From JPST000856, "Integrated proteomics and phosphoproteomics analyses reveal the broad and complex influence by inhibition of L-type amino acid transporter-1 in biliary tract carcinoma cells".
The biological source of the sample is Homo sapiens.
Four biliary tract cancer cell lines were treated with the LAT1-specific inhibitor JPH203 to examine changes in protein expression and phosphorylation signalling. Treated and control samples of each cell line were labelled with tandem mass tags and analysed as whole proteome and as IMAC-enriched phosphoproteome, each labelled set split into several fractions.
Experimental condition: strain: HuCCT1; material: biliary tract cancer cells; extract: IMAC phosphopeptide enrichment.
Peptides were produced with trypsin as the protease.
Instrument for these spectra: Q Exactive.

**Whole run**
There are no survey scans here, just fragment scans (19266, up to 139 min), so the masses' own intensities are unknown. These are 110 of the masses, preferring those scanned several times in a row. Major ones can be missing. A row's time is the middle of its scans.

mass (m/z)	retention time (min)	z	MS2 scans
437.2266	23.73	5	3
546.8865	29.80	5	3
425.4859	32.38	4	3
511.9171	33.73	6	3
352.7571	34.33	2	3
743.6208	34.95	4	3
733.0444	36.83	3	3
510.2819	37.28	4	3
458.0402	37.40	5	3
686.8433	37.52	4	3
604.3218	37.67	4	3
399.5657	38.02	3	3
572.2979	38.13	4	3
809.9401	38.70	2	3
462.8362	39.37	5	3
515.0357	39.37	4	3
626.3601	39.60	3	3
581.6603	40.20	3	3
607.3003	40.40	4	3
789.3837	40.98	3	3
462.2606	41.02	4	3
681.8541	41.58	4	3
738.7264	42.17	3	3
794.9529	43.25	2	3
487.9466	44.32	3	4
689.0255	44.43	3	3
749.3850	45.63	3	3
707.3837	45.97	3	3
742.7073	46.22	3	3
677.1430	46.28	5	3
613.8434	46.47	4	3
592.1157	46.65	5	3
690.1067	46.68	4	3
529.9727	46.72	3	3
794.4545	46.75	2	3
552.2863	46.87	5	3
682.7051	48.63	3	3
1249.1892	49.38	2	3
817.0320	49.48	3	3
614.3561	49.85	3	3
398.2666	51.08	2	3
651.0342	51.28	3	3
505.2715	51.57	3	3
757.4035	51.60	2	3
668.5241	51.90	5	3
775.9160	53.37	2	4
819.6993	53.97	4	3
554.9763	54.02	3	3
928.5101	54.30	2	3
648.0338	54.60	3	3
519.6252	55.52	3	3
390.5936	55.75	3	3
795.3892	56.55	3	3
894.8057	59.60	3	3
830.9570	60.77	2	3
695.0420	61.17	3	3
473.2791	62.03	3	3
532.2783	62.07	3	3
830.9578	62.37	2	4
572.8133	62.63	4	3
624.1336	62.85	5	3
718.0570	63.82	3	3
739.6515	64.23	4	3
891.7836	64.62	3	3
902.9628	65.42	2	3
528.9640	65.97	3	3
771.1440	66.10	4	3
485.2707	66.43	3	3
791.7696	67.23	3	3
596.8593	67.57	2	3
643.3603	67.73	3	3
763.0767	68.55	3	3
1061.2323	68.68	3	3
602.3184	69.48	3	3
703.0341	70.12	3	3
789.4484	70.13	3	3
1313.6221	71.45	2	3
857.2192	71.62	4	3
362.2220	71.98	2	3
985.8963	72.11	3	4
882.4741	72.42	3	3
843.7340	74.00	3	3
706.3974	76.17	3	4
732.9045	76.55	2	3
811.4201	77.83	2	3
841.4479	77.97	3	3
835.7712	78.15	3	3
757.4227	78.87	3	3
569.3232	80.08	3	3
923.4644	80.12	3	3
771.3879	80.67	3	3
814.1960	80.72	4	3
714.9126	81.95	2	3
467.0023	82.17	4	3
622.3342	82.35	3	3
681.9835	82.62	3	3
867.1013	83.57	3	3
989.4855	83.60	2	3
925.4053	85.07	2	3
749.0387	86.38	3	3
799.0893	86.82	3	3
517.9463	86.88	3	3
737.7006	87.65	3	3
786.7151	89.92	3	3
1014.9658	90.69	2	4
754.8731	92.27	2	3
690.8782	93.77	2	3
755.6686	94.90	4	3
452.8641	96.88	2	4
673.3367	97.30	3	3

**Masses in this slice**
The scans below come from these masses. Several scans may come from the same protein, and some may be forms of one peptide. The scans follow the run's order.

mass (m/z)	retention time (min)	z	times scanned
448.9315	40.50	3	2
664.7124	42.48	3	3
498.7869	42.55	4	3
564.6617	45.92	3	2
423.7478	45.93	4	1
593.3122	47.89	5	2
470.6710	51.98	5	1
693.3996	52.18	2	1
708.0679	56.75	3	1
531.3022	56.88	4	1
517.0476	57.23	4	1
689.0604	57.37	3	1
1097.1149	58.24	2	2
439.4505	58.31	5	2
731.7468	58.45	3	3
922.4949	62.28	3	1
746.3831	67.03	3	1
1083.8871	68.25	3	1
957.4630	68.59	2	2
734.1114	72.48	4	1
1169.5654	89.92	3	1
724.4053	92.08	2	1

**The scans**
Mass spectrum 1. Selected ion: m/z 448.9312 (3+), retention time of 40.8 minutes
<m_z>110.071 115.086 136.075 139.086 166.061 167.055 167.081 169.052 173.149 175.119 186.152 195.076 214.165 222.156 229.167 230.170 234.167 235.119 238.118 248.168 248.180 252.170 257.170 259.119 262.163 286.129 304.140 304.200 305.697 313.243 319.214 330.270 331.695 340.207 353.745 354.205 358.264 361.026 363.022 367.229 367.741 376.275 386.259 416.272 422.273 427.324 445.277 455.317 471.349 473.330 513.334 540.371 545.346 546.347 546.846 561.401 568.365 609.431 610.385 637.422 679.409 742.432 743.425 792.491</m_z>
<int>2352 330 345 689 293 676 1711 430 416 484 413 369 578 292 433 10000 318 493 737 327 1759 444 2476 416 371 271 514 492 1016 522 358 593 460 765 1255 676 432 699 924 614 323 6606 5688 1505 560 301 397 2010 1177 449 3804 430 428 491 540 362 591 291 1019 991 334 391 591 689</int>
Assignments: none made
Best candidate: no reliable match

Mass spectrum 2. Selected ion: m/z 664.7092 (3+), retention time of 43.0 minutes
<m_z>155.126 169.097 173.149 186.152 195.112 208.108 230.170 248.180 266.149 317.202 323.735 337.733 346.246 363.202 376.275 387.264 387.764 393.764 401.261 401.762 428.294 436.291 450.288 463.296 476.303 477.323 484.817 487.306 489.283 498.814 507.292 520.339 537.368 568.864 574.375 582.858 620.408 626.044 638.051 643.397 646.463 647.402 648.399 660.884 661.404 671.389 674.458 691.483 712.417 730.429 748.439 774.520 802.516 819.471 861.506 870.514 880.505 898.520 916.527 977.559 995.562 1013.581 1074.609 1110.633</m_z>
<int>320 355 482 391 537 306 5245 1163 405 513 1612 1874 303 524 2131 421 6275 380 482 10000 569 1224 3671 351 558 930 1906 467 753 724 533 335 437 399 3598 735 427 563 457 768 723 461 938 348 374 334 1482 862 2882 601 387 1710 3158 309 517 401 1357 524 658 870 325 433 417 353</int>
Assignments: {"401.762": "b(3)^2", "230.170": "whole tag", "450.288": "b(4)^2", "574.375": "y(3)", "802.516": "b(3)", "376.275": "y(1)", "337.733": "b(2)^2", "774.520": "a(3)", "674.458": "b(2)", "477.323": "y(2)", "643.397": "y(4)-H3PO4", "582.858": "b(7)^2", "498.814": "b(5)^2", "646.463": "a(2)", "730.429": "y(5)-H3PO4", "195.112": "internal PP", "363.202": "internal PPPA", "898.520": "y(7)-H3PO4", "317.202": "b(1)", "266.149": "internal PPA", "169.097": "internal PA", "660.884": "b(9)-H3PO4^2", "995.562": "y(8)-H3PO4"}
Best candidate: [TMT6plex]-SK[TMT6plex]QPPPASS[Phospho]PTK[TMT6plex]
Chance of being right: 50%
Also possible: [TMT6plex]-SK[TMT6plex]QPPPAS[Phospho]SPTK[TMT6plex] (45%)
Same sequence; the site is what is uncertain.
From: Beta/gamma crystallin domain-containing protein 1 (CRYBG1, Q9Y4K1)

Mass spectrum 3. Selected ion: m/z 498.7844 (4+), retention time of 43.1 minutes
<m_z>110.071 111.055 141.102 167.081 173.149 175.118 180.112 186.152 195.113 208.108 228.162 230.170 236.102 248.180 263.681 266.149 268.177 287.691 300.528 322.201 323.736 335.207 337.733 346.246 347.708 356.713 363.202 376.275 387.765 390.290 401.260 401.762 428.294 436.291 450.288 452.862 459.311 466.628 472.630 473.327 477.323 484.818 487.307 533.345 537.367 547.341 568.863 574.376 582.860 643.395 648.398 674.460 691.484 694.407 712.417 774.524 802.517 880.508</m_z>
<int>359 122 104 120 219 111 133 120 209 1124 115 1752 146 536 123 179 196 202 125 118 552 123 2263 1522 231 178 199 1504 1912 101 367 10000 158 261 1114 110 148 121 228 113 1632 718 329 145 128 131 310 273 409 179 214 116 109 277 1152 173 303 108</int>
Assignments: {"401.762": "b(3)^2", "337.733": "b(2)^2", "230.170": "whole tag", "477.323": "y(2)", "376.275": "y(1)", "450.288": "b(4)^2", "582.860": "b(7)^2", "802.517": "b(3)", "574.376": "y(3)", "195.113": "internal PP", "287.691": "y(3)^2", "363.202": "internal PPPA", "643.395": "y(4)-H3PO4", "266.149": "internal PPA", "774.524": "a(3)", "459.311": "y(2)-H2O", "547.341": "b(6)^2", "322.201": "y(4)-H3PO4^2", "674.460": "b(2)"}
Best candidate: [TMT6plex]-SK[TMT6plex]QPPPASS[Phospho]PTK[TMT6plex]
Chance of being right: 95%
Also possible: none
From: Beta/gamma crystallin domain-containing protein 1 (CRYBG1, Q9Y4K1)

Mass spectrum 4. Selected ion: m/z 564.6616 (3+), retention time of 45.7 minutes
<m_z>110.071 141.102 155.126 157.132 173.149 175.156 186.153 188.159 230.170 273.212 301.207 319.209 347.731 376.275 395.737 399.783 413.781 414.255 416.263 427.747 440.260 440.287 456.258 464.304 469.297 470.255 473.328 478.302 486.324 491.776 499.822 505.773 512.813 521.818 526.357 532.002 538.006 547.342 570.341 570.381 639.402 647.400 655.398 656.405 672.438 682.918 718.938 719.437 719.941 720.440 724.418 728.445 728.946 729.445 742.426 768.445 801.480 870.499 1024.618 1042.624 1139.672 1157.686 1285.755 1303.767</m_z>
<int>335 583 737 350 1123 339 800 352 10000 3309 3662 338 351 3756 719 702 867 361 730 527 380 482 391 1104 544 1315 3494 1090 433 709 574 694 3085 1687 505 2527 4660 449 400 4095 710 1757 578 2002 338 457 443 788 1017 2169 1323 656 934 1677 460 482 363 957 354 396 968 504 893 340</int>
Assignments: {"230.170": "whole tag", "570.381": "y(3)", "376.275": "y(1)", "301.207": "b(1)", "473.328": "y(2)", "273.212": "a(1)", "512.813": "b(6)-H3PO4^2", "532.002": "precursor-H3PO4^3", "647.400": "y(8)-H3PO4^2", "478.302": "b(5)^2", "413.781": "b(4)^2", "639.402": "y(4)-H3PO4", "655.398": "internal PAK[TMT6plex]E", "469.297": "b(3)", "526.357": "internal PAK[TMT6plex]", "768.445": "y(5)-H3PO4", "1024.618": "b(6)-H3PO4"}
Best candidate: [TMT6plex]-APAK[TMT6plex]ES[Phospho]PPK[TMT6plex]
Chance of being right: 99%
Also possible: none
From: Beta/gamma crystallin domain-containing protein 1 (CRYBG1, Q9Y4K1)

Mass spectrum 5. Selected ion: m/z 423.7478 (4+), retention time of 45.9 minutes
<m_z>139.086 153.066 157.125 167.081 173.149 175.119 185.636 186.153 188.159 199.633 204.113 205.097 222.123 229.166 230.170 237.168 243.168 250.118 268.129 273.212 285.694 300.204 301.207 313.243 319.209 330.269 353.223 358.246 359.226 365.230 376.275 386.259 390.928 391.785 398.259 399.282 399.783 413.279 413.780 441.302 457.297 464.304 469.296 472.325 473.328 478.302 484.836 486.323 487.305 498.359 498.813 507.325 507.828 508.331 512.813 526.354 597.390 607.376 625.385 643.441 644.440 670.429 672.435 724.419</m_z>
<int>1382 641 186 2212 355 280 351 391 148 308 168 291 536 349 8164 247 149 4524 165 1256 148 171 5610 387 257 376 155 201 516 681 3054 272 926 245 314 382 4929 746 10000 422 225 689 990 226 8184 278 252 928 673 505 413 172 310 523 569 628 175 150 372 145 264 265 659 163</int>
The same neutral mass as scan 4, in a different charge state and at about the same time. Shared peaks include scan 4's b(1), b(3), b(4)^2, b(5)^2, y(1) and y(2).
Assignments: {"413.780": "b(4)^2", "473.328": "y(2)", "230.170": "whole tag", "301.207": "b(1)", "376.275": "y(1)", "273.212": "a(1)", "469.296": "b(3)", "487.305": "internal K[TMT6plex]E", "526.354": "internal PAK[TMT6plex]", "512.813": "b(6)-H3PO4^2", "441.302": "a(3)", "398.259": "b(2)", "478.302": "b(5)^2", "237.168": "y(2)^2", "285.694": "y(3)^2"}
Best candidate: [TMT6plex]-APAK[TMT6plex]ES[Phospho]PPK[TMT6plex]
Chance of being right: 99%
Also possible: none
From: Beta/gamma crystallin domain-containing protein 1 (CRYBG1, Q9Y4K1)

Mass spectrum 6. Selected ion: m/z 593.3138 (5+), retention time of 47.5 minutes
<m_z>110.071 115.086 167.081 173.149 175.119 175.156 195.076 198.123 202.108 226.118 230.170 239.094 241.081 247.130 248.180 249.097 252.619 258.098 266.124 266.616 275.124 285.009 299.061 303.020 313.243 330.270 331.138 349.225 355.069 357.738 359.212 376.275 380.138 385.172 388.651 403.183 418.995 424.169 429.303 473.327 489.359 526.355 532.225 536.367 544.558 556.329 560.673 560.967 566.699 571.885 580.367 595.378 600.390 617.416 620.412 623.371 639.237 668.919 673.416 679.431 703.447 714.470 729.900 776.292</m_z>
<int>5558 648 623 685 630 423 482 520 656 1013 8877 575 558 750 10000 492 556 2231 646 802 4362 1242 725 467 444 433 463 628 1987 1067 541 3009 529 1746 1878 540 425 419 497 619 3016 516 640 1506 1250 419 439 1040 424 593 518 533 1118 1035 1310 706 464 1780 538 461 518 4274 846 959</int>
Assignments: {"230.170": "whole tag", "110.071": "immonium H", "714.470": "y(4)", "489.359": "y(2)", "376.275": "y(1)", "536.367": "y(5)^2", "620.412": "y(7)^2", "600.390": "y(3)-NH3", "357.738": "y(4)^2", "617.416": "y(3)", "226.118": "internal AGP", "349.225": "y(4)-NH3^2", "571.885": "y(6)^2", "703.447": "y(9)-H3PO4^2", "526.355": "internal PAK[TMT6plex]"}
Best candidate: [TMT6plex]-HHQEEDAGPTQPS[Phospho]PAK[TMT6plex]PQLK[TMT6plex]
Chance of being right: 85%
Also possible: [TMT6plex]-HHQEEDAGPT[Phospho]QPSPAK[TMT6plex]PQLK[TMT6plex] (5%)
Same sequence; the site is what is uncertain.
From: INO80 complex subunit B (INO80B, Q9C086)

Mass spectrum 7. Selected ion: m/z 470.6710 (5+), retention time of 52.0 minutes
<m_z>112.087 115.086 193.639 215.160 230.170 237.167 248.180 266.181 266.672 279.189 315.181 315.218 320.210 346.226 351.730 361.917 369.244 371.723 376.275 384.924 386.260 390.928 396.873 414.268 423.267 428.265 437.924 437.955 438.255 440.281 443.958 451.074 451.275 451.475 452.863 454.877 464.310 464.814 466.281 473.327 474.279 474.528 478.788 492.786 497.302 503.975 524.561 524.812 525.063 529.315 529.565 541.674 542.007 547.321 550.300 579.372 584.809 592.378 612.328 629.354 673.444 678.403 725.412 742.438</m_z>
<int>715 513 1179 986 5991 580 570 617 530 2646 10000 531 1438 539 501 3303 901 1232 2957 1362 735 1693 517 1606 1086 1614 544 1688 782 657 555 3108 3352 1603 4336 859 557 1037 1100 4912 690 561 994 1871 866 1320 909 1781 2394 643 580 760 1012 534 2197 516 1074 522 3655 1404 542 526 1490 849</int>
Assignments: {"315.181": "b(4)^2", "230.170": "whole tag", "473.327": "y(2)", "612.328": "b(4)-NH3", "451.275": "precursor-H3PO4^5 iso1", "361.917": "y(5)^3", "451.074": "precursor-H3PO4^5", "376.275": "y(1)", "550.300": "b(8)^2", "492.786": "b(7)^2", "428.265": "b(6)^2", "451.475": "precursor-H3PO4^5 iso2", "725.412": "b(5)-NH3", "629.354": "b(4)", "371.723": "b(5)^2", "193.639": "b(1)^2", "584.809": "b(9)-H3PO4^2", "497.302": "b(3)-NH3", "742.438": "b(5)", "112.087": "immonium R-NH3", "440.281": "b(2)-NH3", "237.167": "y(2)^2", "315.218": "y(3)^2"}
Best candidate: [TMT6plex]-RAGDLLEDS[Phospho]PK[TMT6plex]RPK[TMT6plex]
Chance of being right: 99%
Also possible: none
From: Hepatoma-derived growth factor (HDGF, P51858)

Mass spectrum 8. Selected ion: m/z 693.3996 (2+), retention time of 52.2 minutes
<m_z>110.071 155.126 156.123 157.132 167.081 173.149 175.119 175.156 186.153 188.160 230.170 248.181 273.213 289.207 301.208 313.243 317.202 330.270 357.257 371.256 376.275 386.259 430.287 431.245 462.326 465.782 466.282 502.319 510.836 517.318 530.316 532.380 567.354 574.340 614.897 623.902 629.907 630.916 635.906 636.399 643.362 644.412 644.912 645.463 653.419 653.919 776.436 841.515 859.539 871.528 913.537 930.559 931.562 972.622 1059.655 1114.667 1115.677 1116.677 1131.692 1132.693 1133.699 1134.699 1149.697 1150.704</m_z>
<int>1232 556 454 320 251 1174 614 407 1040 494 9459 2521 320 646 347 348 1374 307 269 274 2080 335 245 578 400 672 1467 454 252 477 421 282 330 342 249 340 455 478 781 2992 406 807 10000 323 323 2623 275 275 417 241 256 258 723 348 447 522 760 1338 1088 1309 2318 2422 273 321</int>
Assignments: {"230.170": "whole tag", "376.275": "y(1)", "317.202": "b(1)", "644.412": "precursor-H3PO4^2", "289.207": "a(1)", "517.318": "b(3)", "643.362": "b(5)-H3PO4", "574.340": "b(4)", "386.259": "y(5)-H3PO4^2", "645.463": "y(3)", "532.380": "y(2)", "430.287": "b(2)"}
Best candidate: [TMT6plex]-SLSGS[Phospho]LRK[TMT6plex]
Chance of being right: 90%
Also possible: none
From: Ubiquitin carboxyl-terminal hydrolase 54 (USP54, Q70EL1)

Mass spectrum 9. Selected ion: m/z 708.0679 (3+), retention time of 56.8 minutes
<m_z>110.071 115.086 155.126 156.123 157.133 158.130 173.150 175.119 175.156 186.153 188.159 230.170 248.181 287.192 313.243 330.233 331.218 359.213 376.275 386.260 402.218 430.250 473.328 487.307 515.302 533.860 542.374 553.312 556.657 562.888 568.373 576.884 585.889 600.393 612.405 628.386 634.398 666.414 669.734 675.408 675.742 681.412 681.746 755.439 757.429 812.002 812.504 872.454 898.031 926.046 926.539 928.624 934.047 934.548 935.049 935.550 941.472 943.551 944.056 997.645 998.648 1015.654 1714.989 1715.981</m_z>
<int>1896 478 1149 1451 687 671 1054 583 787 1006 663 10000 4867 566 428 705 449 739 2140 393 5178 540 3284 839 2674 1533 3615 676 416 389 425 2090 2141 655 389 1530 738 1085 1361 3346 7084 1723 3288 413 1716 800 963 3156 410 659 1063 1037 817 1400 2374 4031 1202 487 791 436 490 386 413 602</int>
Relative to scan 7, this peptide measures about 227.14 Da lighter. Shared peaks include scan 7's y(1) and y(2). Shifted by that mass: scan 7's b(4) to 402.218 (b(2) here), b(5) to 515.302 (b(3) here).
Assignments: {"230.170": "whole tag", "675.742": "precursor-H3PO4^3 iso1", "402.218": "b(2)", "542.374": "y(5)^2", "675.408": "precursor-H3PO4^3", "473.328": "y(2)", "872.454": "b(6)", "515.302": "b(3)", "376.275": "y(1)", "576.884": "y(6)-H3PO4^2", "757.429": "b(5)", "533.860": "y(5)-NH3^2", "628.386": "b(4)", "941.472": "b(7)-H3PO4", "812.504": "y(10)-H3PO4^2 iso1", "487.307": "a(3)", "812.002": "y(10)-H3PO4^2", "634.398": "y(7)-H3PO4^2", "600.393": "a(4)", "287.192": "b(1)", "612.405": "y(3)-NH3"}
Best candidate: [TMT6plex]-GDLLEDS[Phospho]PK[TMT6plex]RPK[TMT6plex]
Chance of being right: 99%
Also possible: none
From: Hepatoma-derived growth factor (HDGF, P51858)

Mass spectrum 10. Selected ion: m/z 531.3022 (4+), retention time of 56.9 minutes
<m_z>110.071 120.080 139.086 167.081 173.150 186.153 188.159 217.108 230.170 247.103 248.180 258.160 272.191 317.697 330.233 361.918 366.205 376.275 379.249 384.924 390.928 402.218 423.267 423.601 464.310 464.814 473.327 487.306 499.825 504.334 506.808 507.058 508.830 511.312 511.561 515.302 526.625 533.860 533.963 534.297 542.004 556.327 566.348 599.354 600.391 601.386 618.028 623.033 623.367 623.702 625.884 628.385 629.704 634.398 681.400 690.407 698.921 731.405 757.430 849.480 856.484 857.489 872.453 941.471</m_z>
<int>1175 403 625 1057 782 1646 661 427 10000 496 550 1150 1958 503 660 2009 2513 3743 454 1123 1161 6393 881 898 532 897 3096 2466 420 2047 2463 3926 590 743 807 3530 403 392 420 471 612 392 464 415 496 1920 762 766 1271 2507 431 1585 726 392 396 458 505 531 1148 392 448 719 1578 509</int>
The same neutral mass as scan 9, in a different charge state and at about the same time. Shared peaks include that scan's b(2), b(3), b(4), b(5), b(6), y(1) and y(2).
Assignments: {"230.170": "whole tag", "402.218": "b(2)", "507.058": "precursor-H3PO4^4 iso1", "376.275": "y(1)", "515.302": "b(3)", "473.327": "y(2)", "487.306": "a(3)", "506.808": "precursor-H3PO4^4", "361.918": "y(5)^3", "628.385": "b(4)", "872.453": "b(6)", "757.430": "b(5)", "941.471": "b(7)-H3PO4", "698.921": "y(8)-H3PO4^2", "600.391": "a(4)", "634.398": "y(7)-H3PO4^2", "533.860": "y(5)-NH3^2"}
Best candidate: [TMT6plex]-GDLLEDS[Phospho]PK[TMT6plex]RPK[TMT6plex]
Chance of being right: 99%
Also possible: none
From: Hepatoma-derived growth factor (HDGF, P51858)

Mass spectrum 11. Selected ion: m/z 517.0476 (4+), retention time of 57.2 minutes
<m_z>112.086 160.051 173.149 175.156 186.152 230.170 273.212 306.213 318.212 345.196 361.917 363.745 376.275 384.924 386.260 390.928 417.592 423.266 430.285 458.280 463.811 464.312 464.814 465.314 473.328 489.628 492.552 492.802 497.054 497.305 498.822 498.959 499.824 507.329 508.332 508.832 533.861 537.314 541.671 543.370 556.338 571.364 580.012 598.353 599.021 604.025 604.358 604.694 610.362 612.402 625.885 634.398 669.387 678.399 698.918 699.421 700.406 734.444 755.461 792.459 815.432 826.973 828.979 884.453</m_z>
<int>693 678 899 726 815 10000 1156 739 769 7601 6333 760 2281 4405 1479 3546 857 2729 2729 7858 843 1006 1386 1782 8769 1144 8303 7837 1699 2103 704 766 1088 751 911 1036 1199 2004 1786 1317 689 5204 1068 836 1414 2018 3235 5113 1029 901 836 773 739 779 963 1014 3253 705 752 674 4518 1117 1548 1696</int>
Relative to scan 10, this peptide measures about 57.02 Da lighter. The peaks in common include that scan's y(1), y(2) and y(5)^3. Moved by the same mass: that scan's b(2) to 345.196 (b(1) here), b(3) to 458.280 (b(2) here), b(4) to 571.364 (b(3) here), b(5) to 700.406 (b(4) here), b(6) to 815.432 (b(5) here).
Assignments: {"230.170": "whole tag", "473.328": "y(2)", "492.552": "precursor-H3PO4^4", "458.280": "b(2)", "492.802": "precursor-H3PO4^4 iso1", "345.196": "b(1)", "361.917": "y(5)^3", "571.364": "b(3)", "815.432": "b(5)", "700.406": "b(4)", "430.285": "a(2)", "376.275": "y(1)", "884.453": "b(6)-H3PO4", "543.370": "a(3)", "533.861": "y(5)-NH3^2", "699.421": "y(8)-H3PO4^2 iso1", "698.918": "y(8)-H3PO4^2", "612.402": "y(3)-NH3", "634.398": "y(7)-H3PO4^2", "755.461": "y(9)-H3PO4^2", "112.086": "immonium R-NH3"}
Best candidate: [TMT6plex]-DLLEDS[Phospho]PK[TMT6plex]RPK[TMT6plex]
Chance of being right: 99%
Also possible: none
From: Hepatoma-derived growth factor (HDGF, P51858)

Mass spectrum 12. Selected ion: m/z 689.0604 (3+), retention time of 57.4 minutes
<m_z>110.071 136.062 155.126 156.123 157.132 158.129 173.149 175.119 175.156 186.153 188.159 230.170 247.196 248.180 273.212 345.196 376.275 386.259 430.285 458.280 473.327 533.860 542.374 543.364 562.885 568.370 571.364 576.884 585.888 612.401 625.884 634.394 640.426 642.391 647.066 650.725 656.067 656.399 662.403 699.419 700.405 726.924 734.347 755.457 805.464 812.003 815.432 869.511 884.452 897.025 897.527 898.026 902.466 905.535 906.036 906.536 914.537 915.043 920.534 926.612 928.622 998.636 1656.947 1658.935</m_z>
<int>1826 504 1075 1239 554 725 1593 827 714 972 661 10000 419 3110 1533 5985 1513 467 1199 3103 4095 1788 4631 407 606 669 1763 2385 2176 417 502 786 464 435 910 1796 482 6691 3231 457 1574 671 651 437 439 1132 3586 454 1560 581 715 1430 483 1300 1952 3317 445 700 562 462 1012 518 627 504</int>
The same neutral mass as scan 11, in a different charge state and at about the same time. Shared peaks include scan 11's b(1), b(2), b(3), b(4), b(5), y(1) and y(2).
Assignments: {"230.170": "whole tag", "656.399": "precursor-H3PO4^3", "345.196": "b(1)", "542.374": "y(5)^2", "473.327": "y(2)", "815.432": "b(5)", "458.280": "b(2)", "576.884": "y(6)-H3PO4^2", "533.860": "y(5)-NH3^2", "571.364": "b(3)", "700.405": "b(4)", "884.452": "b(6)-H3PO4", "376.275": "y(1)", "430.285": "a(2)", "812.003": "y(10)-H3PO4^2", "634.394": "y(7)-H3PO4^2", "755.457": "y(9)-H3PO4^2", "612.401": "y(3)-NH3", "543.364": "a(3)"}
Best candidate: [TMT6plex]-DLLEDS[Phospho]PK[TMT6plex]RPK[TMT6plex]
Chance of being right: 99%
Also possible: none
From: Hepatoma-derived growth factor (HDGF, P51858)

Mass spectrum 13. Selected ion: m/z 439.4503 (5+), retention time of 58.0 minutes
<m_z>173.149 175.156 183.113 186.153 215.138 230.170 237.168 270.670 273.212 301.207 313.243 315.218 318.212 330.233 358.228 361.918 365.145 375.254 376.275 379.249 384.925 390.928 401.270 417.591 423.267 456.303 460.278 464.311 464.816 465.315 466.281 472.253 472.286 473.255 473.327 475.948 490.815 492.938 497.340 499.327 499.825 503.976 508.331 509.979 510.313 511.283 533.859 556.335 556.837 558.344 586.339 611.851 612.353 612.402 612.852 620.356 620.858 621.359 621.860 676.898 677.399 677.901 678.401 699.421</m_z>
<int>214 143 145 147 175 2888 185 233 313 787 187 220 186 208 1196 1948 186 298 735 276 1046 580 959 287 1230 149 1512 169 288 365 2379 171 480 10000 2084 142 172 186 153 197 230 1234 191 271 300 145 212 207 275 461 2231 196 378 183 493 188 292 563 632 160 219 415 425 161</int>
Relative to scan 9, this peptide measures about 71.03 Da heavier. Recurring here: scan 9's y(1) and y(2). Moved by the same mass: scan 9's b(1) to 358.228 (b(2) here), b(2) to 473.255 (b(3) here), b(3) to 586.339 (b(4) here), b(4) to 699.421 (b(5) here).
Assignments: {"473.255": "b(3)", "230.170": "whole tag", "586.339": "b(4)", "473.327": "y(2)", "361.918": "y(5)^3", "358.228": "b(2)", "301.207": "b(1)", "376.275": "y(1)", "558.344": "a(4)", "273.212": "a(1)", "315.218": "y(3)^2", "533.859": "y(5)-NH3^2", "330.233": "a(2)", "237.168": "y(2)^2", "612.402": "y(3)-NH3", "699.421": "b(5)", "456.303": "y(2)-NH3"}
Best candidate: [TMT6plex]-AGDLLEDS[Phospho]PK[TMT6plex]RPK[TMT6plex]
Chance of being right: 99%
Also possible: none
From: Hepatoma-derived growth factor (HDGF, P51858)

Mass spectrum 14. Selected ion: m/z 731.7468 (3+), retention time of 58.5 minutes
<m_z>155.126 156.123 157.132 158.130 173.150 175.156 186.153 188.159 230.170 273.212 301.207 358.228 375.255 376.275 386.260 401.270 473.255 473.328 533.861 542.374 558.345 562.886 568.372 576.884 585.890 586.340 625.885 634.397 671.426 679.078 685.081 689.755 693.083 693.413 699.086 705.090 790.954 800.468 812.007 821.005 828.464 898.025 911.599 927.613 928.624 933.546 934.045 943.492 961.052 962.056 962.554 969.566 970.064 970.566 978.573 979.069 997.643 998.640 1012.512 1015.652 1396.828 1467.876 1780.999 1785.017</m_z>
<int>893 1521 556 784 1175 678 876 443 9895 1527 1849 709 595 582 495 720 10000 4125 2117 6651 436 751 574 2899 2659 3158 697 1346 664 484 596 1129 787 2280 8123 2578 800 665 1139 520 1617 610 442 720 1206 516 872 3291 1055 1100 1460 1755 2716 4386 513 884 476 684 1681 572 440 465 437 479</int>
The same neutral mass as scan 13, at another charge and at about the same time. Shared peaks include that scan's b(1), b(2), b(3), b(4), y(1) and y(2).
Assignments: {"473.255": "b(3)", "230.170": "whole tag", "699.086": "precursor-H3PO4^3", "542.374": "y(5)^2", "473.328": "y(2)", "943.492": "b(7)", "586.340": "b(4)", "576.884": "y(6)-H3PO4^2", "533.861": "y(5)-NH3^2", "301.207": "b(1)", "1012.512": "b(8)-H3PO4", "828.464": "b(6)", "273.212": "a(1)", "634.397": "y(7)-H3PO4^2", "812.007": "y(10)-H3PO4^2", "358.228": "b(2)", "800.468": "a(6)", "898.025": "y(12)-H3PO4^2", "376.275": "y(1)", "1396.828": "y(8)-H3PO4", "558.345": "a(4)"}
Best candidate: [TMT6plex]-AGDLLEDS[Phospho]PK[TMT6plex]RPK[TMT6plex]
Chance of being right: 99%
Also possible: none
From: Hepatoma-derived growth factor (HDGF, P51858)

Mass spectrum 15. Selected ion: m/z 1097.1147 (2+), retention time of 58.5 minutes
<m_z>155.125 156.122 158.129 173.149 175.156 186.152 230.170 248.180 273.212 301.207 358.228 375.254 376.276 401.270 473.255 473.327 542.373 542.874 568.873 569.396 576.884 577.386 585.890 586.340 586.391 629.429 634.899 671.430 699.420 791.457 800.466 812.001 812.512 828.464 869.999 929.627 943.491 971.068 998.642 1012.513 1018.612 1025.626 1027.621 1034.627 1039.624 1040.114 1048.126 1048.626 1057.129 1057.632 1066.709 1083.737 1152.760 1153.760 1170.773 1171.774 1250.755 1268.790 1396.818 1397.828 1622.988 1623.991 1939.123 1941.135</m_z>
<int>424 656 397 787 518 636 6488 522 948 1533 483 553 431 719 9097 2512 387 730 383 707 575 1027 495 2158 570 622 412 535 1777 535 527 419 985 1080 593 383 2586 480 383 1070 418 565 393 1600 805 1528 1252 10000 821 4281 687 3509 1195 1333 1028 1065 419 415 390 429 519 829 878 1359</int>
Same neutral mass as scan 13, at another charge. Shared peaks include that scan's b(1), b(2), b(3), b(4), b(5), y(1) and y(2).
Assignments: {"473.255": "b(3)", "230.170": "whole tag", "1083.737": "y(5)", "943.491": "b(7)", "473.327": "y(2)", "586.340": "b(4)", "699.420": "b(5)", "301.207": "b(1)", "1153.760": "y(6)-H3PO4 iso1", "1048.126": "precursor-H3PO4^2", "1152.760": "y(6)-H3PO4", "828.464": "b(6)", "1012.513": "b(8)-H3PO4", "273.212": "a(1)", "1623.991": "y(10)-H3PO4 iso1", "1066.709": "y(5)-NH3", "629.429": "y(3)", "576.884": "y(6)-H3PO4^2", "671.430": "a(5)", "800.466": "a(6)", "1622.988": "y(10)-H3PO4", "358.228": "b(2)", "376.276": "y(1)", "1397.828": "y(8)-H3PO4 iso1", "812.001": "y(10)-H3PO4^2", "1396.818": "y(8)-H3PO4"}
Best candidate: [TMT6plex]-AGDLLEDS[Phospho]PK[TMT6plex]RPK[TMT6plex]
Chance of being right: 99%
Also possible: none
From: Hepatoma-derived growth factor (HDGF, P51858)

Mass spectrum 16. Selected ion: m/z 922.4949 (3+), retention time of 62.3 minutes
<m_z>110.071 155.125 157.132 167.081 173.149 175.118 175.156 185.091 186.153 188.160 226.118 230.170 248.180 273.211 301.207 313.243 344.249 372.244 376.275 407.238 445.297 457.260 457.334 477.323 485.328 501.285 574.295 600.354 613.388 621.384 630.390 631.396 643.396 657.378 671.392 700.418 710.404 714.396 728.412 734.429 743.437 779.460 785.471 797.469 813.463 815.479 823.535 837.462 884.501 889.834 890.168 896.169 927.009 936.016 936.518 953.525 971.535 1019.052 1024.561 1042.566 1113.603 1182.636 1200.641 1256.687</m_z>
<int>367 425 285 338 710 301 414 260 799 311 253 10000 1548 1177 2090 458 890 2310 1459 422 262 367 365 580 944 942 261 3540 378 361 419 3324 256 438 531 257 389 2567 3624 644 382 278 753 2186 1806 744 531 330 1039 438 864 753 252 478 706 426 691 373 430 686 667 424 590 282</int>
Assignments: {"230.170": "whole tag", "600.354": "b(4)", "631.396": "y(4)", "714.396": "b(6)", "372.244": "b(2)", "797.469": "y(6)-H3PO4", "301.207": "b(1)", "813.463": "b(7)", "376.275": "y(1)", "273.211": "a(1)", "884.501": "b(8)", "485.328": "b(3)", "344.249": "a(2)", "890.168": "precursor-H3PO4^3 iso1", "785.471": "a(7)", "936.518": "b(16)^2 iso1", "971.535": "b(9)", "1042.566": "b(10)", "1113.603": "b(11)", "734.429": "y(10)-H3PO4^2", "1200.641": "b(12)", "477.323": "y(2)", "671.392": "internal PESK[TMT6plex]", "936.016": "b(16)^2", "657.378": "b(5)", "889.834": "precursor-H3PO4^3", "1024.561": "b(10)-H2O", "953.525": "b(9)-H2O", "1182.636": "b(12)-H2O", "613.388": "y(4)-H2O", "1019.052": "b(18)-H3PO4^2", "457.334": "a(3)", "621.384": "y(8)-H3PO4^2", "167.081": "internal SP-H2O", "445.297": "internal SK[TMT6plex]", "185.091": "internal SP", "700.418": "y(5)-H3PO4", "927.009": "b(16)-H2O^2"}
Best candidate: [TMT6plex]-AALDGGVASAASPESK[TMT6plex]PS[Phospho]PGTK[TMT6plex]
Chance of being right: 75%
Also possible: [TMT6plex]-AALDGGVASAASPES[Phospho]K[TMT6plex]PSPGTK[TMT6plex] (20%)
Same sequence; the site is what is uncertain.
From: Beta/gamma crystallin domain-containing protein 1 (CRYBG1, Q9Y4K1)

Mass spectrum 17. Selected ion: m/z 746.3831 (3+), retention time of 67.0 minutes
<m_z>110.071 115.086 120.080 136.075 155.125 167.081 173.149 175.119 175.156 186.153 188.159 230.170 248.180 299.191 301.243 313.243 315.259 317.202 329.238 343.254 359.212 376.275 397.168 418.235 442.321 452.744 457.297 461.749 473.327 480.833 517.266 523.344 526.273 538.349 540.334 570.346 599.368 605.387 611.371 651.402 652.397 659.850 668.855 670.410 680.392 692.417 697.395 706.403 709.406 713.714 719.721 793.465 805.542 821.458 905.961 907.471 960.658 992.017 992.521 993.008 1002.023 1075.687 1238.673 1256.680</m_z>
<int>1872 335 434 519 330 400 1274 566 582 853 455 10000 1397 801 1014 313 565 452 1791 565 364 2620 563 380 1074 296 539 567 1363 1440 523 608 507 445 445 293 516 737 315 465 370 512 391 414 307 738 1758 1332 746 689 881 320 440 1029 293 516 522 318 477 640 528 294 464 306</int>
Assignments: {"230.170": "whole tag", "376.275": "y(1)", "329.238": "b(1)", "442.321": "b(2)", "301.243": "a(1)", "709.406": "y(4)", "605.387": "b(3)", "523.344": "y(2)", "136.075": "immonium Y", "907.471": "y(6)-H2O", "659.850": "y(10)-H2O^2", "120.080": "immonium F", "668.855": "y(10)^2"}
Best candidate: [TMT6plex]-VIYS[Phospho]QPSARSEGEFK[TMT6plex] isolated at M+1
Chance of being right: 85%
Also possible: none
From: Junctional adhesion molecule A (F11R, Q9Y624)

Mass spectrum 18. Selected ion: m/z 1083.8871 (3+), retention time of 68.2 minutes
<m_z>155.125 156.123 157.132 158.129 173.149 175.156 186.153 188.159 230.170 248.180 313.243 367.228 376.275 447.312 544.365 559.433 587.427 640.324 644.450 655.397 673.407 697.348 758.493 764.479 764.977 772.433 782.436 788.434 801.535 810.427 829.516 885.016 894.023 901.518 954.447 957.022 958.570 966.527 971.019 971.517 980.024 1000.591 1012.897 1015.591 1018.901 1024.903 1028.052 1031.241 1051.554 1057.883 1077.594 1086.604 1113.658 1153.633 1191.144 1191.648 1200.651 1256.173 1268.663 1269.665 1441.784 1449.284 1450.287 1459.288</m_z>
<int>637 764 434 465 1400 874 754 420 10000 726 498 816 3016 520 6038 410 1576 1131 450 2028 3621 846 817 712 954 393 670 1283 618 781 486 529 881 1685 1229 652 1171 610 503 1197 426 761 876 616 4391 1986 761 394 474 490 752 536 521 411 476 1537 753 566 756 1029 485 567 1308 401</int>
Assignments: {"230.170": "whole tag", "544.365": "y(3)", "673.407": "y(4)", "376.275": "y(1)", "655.397": "y(4)-H2O", "901.518": "y(6)", "587.427": "b(1)", "788.434": "y(5)", "958.570": "b(5)", "764.977": "y(10)^2 iso1", "758.493": "b(3)", "1000.591": "y(7)", "764.479": "y(10)^2", "1015.591": "b(6)", "447.312": "y(2)", "644.450": "b(2)", "559.433": "a(1)"}
Best candidate: [TMT6plex]-K[TMT6plex]GNAEGS[Phospho]S[Phospho]DEEGK[TMT6plex]LVIDEPAK[TMT6plex]
Chance of being right: 99%
Also possible: none
From: Hepatoma-derived growth factor (HDGF, P51858)

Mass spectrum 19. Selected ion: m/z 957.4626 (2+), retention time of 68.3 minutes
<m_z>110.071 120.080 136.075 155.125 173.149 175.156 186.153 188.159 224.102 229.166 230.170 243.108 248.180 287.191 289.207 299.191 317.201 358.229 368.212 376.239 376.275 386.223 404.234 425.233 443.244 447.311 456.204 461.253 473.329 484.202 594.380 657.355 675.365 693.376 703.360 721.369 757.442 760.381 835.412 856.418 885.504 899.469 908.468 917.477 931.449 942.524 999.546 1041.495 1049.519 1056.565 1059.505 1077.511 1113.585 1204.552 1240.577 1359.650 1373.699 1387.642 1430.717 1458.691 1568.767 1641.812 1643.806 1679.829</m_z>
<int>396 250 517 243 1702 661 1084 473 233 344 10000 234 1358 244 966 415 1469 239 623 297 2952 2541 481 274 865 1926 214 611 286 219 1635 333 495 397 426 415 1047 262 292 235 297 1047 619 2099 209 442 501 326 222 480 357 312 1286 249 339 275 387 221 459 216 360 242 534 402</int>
Assignments: {"230.170": "whole tag", "376.275": "y(1)", "386.223": "b(2)-H3PO4", "447.311": "y(2)", "594.380": "y(3)", "317.201": "b(1)", "1113.585": "y(9)", "757.442": "y(4)", "289.207": "a(1)", "443.244": "b(3)-H3PO4", "908.468": "precursor-H3PO4^2", "136.075": "immonium Y", "999.546": "y(7)", "1056.565": "y(8)", "1430.717": "y(12)", "942.524": "y(6)", "703.360": "b(5)-H3PO4", "1373.699": "y(11)", "1059.505": "b(10)-H3PO4", "885.504": "y(5)", "760.381": "b(6)-H3PO4", "120.080": "immonium F", "243.108": "internal GGQ", "484.202": "b(2)", "456.204": "a(2)", "931.449": "b(9)-H3PO4"}
Best candidate: [TMT6plex]-SS[Phospho]GPYGGGGQYFAK[TMT6plex]
Chance of being right: 85%
Also possible: [TMT6plex]-S[Phospho]SGPYGGGGQYFAK[TMT6plex] (10%)
Same sequence; the site is what is uncertain.
From: Heterogeneous nuclear ribonucleoprotein A1 (HNRNPA1, P09651) (or a close relative)

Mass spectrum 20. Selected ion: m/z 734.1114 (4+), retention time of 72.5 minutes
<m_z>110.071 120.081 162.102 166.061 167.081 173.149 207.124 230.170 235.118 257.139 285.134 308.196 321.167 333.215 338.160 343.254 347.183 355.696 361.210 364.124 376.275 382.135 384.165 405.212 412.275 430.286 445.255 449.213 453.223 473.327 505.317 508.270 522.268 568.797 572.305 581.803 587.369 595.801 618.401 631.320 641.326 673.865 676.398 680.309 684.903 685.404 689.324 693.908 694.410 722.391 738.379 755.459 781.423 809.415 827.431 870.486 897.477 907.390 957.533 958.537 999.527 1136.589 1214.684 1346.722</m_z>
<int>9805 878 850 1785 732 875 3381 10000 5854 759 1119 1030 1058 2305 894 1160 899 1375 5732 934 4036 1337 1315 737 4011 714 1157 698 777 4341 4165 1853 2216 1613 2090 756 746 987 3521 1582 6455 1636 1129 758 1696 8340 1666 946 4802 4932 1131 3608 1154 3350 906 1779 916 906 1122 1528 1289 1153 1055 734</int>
Assignments: {"230.170": "whole tag", "110.071": "immonium H", "641.326": "b(4)-H3PO4", "235.118": "internal PH", "361.210": "b(1)", "722.391": "y(10)^2", "505.317": "y(2)", "376.275": "y(1)", "755.459": "y(4)", "618.401": "y(3)", "207.124": "internal PH-CO", "809.415": "b(6)-H3PO4", "333.215": "a(1)", "522.268": "b(8)-H3PO4^2", "572.305": "b(3)", "870.486": "y(5)", "689.324": "internal PPIHED", "673.865": "y(9)^2", "568.797": "y(7)^2", "631.320": "b(10)-H3PO4^2", "382.135": "internal HED", "999.527": "y(6)", "445.255": "internal PPIH", "1136.589": "y(7)", "738.379": "b(5)-H3PO4", "285.134": "internal HF", "308.196": "internal PPI", "595.801": "b(9)-H3PO4^2", "364.124": "internal HED-H2O", "907.390": "b(6)", "120.081": "immonium F", "453.223": "internal APHF", "257.139": "internal HF-CO", "680.309": "b(10)^2", "1346.722": "y(9)"}
Best candidate: [TMT6plex]-MPNS[Phospho]PAPHFAMPPIHEDHLEK[TMT6plex]
Chance of being right: 99%
Also possible: none
From: Beta/gamma crystallin domain-containing protein 1 (CRYBG1, Q9Y4K1)

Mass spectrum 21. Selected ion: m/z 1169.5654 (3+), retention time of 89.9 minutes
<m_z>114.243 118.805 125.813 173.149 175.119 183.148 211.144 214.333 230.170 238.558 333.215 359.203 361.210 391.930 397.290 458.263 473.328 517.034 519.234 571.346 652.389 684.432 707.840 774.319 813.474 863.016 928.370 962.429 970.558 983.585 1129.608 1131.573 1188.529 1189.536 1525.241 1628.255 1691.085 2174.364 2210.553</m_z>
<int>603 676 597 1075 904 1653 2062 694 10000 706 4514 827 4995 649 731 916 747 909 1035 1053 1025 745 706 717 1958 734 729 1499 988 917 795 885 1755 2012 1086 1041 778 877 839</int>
Assignments: {"230.170": "whole tag", "361.210": "b(1)", "333.215": "a(1)", "211.144": "internal PL", "1189.536": "y(11) iso1", "813.474": "b(5)", "1188.529": "y(11)", "183.148": "internal PL-CO", "962.429": "y(9)", "571.346": "b(3)", "519.234": "y(4)", "983.585": "b(7)", "458.263": "b(2)", "175.119": "y(1)", "359.203": "y(3)", "684.432": "b(4)", "774.319": "y(7)-H2O"}
Best candidate: [TMT6plex]-MPLLELGGETTPPLSTERS[Phospho]PEAVGSEC[Carbamidomethyl]PSR
Chance of being right: 55%
Also possible: [TMT6plex]-MPLLELGGETT[Phospho]PPLSTERSPEAVGSEC[Carbamidomethyl]PSR (15%); [TMT6plex]-MPLLELGGETTPPLS[Phospho]TERSPEAVGSEC[Carbamidomethyl]PSR (5%); [TMT6plex]-MPLLELGGET[Phospho]TPPLSTERSPEAVGSEC[Carbamidomethyl]PSR (5%)
Same sequence; the site is what is uncertain.
From: Beta/gamma crystallin domain-containing protein 1 (CRYBG1, Q9Y4K1)

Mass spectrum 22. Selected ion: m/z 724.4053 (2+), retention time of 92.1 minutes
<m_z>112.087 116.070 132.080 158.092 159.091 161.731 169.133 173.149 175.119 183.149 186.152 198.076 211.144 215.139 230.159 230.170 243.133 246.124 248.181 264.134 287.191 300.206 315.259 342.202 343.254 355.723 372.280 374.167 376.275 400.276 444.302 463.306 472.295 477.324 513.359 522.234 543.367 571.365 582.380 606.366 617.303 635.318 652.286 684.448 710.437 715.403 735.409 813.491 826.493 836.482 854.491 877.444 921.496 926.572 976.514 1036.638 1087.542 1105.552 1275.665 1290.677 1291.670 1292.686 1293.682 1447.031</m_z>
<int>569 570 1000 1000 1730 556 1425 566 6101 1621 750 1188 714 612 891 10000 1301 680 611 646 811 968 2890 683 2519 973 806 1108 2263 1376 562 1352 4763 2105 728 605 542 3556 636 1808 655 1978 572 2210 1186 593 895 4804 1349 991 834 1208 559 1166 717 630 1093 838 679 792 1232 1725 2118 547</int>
Assignments: {"230.170": "whole tag", "175.119": "y(1)", "813.491": "b(5)", "472.295": "b(2)", "571.365": "b(3)", "315.259": "a(1)", "343.254": "b(1)", "684.448": "b(4)", "635.318": "y(5)", "243.133": "internal IE", "877.444": "y(7)", "926.572": "b(6)", "374.167": "y(3)-NH3", "1087.542": "y(9)-H2O", "158.092": "y(1)-NH3", "1105.552": "y(9)", "976.514": "y(8)", "342.202": "internal EVI", "617.303": "y(5)-H2O", "215.139": "internal IE-CO", "522.234": "y(4)", "715.403": "precursor-H2O^2", "112.087": "immonium R-NH3", "444.302": "a(2)", "543.367": "a(3)"}
Best candidate: [TMT6plex]-IEVIEIMTDR
Chance of being right: 99%
Also possible: none
From: Heterogeneous nuclear ribonucleoprotein A1 (HNRNPA1, P09651) (or a close relative)

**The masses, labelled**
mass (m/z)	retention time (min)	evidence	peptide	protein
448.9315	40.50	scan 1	no label	-
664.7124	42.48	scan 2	[TMT6plex]-SK[TMT6plex]QPPPASS[Phospho]PTK[TMT6plex] (site uncertain)	CRYBG1
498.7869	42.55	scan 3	[TMT6plex]-SK[TMT6plex]QPPPASS[Phospho]PTK[TMT6plex]	CRYBG1
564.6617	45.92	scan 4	[TMT6plex]-APAK[TMT6plex]ES[Phospho]PPK[TMT6plex]	CRYBG1
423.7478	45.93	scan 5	[TMT6plex]-APAK[TMT6plex]ES[Phospho]PPK[TMT6plex]	CRYBG1
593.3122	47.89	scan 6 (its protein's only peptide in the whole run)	[TMT6plex]-HHQEEDAGPTQPS[Phospho]PAK[TMT6plex]PQLK[TMT6plex] (site uncertain)	INO80B (rests on one peptide)
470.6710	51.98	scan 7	[TMT6plex]-RAGDLLEDS[Phospho]PK[TMT6plex]RPK[TMT6plex]	HDGF
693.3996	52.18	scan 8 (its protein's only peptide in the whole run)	[TMT6plex]-SLSGS[Phospho]LRK[TMT6plex]	USP54 (rests on one peptide)
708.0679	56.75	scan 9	[TMT6plex]-GDLLEDS[Phospho]PK[TMT6plex]RPK[TMT6plex]	HDGF
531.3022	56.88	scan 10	[TMT6plex]-GDLLEDS[Phospho]PK[TMT6plex]RPK[TMT6plex]	HDGF
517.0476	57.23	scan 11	[TMT6plex]-DLLEDS[Phospho]PK[TMT6plex]RPK[TMT6plex]	HDGF
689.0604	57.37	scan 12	[TMT6plex]-DLLEDS[Phospho]PK[TMT6plex]RPK[TMT6plex]	HDGF
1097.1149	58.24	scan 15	[TMT6plex]-AGDLLEDS[Phospho]PK[TMT6plex]RPK[TMT6plex]	HDGF
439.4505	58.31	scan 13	[TMT6plex]-AGDLLEDS[Phospho]PK[TMT6plex]RPK[TMT6plex]	HDGF
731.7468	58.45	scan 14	[TMT6plex]-AGDLLEDS[Phospho]PK[TMT6plex]RPK[TMT6plex]	HDGF
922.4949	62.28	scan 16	[TMT6plex]-AALDGGVASAASPESK[TMT6plex]PS[Phospho]PGTK[TMT6plex] (site uncertain)	CRYBG1
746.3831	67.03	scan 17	[TMT6plex]-VIYS[Phospho]QPSARSEGEFK[TMT6plex] isolated at M+1	F11R
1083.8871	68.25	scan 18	[TMT6plex]-K[TMT6plex]GNAEGS[Phospho]S[Phospho]DEEGK[TMT6plex]LVIDEPAK[TMT6plex]	HDGF
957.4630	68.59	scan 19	[TMT6plex]-SS[Phospho]GPYGGGGQYFAK[TMT6plex] (site uncertain)	HNRNPA1 (or a close relative)
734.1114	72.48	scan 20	[TMT6plex]-MPNS[Phospho]PAPHFAMPPIHEDHLEK[TMT6plex]	CRYBG1
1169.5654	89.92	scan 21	[TMT6plex]-MPLLELGGETTPPLSTERS[Phospho]PEAVGSEC[Carbamidomethyl]PSR (site uncertain)	CRYBG1
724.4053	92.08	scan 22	[TMT6plex]-IEVIEIMTDR	HNRNPA1 (or a close relative)

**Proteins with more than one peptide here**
- Scans 2, 3, 4, 5, 16, 20 and 21: 5 peptides of Beta/gamma crystallin domain-containing protein 1 (CRYBG1, Q9Y4K1). These scans cover residues 472-493, 503-514, 535-543, 923-952 and 1130-1150 of its 2131 residues.
- Scans 7, 9, 10, 11, 12, 13, 14, 15 and 18: 5 peptides of Hepatoma-derived growth factor (HDGF, P51858). These scans cover residues 126-146 and 157-170 of its 240 residues.
- Scans 19 and 22: 2 peptides of Heterogeneous nuclear ribonucleoprotein A1 (HNRNPA1, P09651). These scans cover residues 131-140 and 337-350 of its 372 residues. Each could also come from a close relative.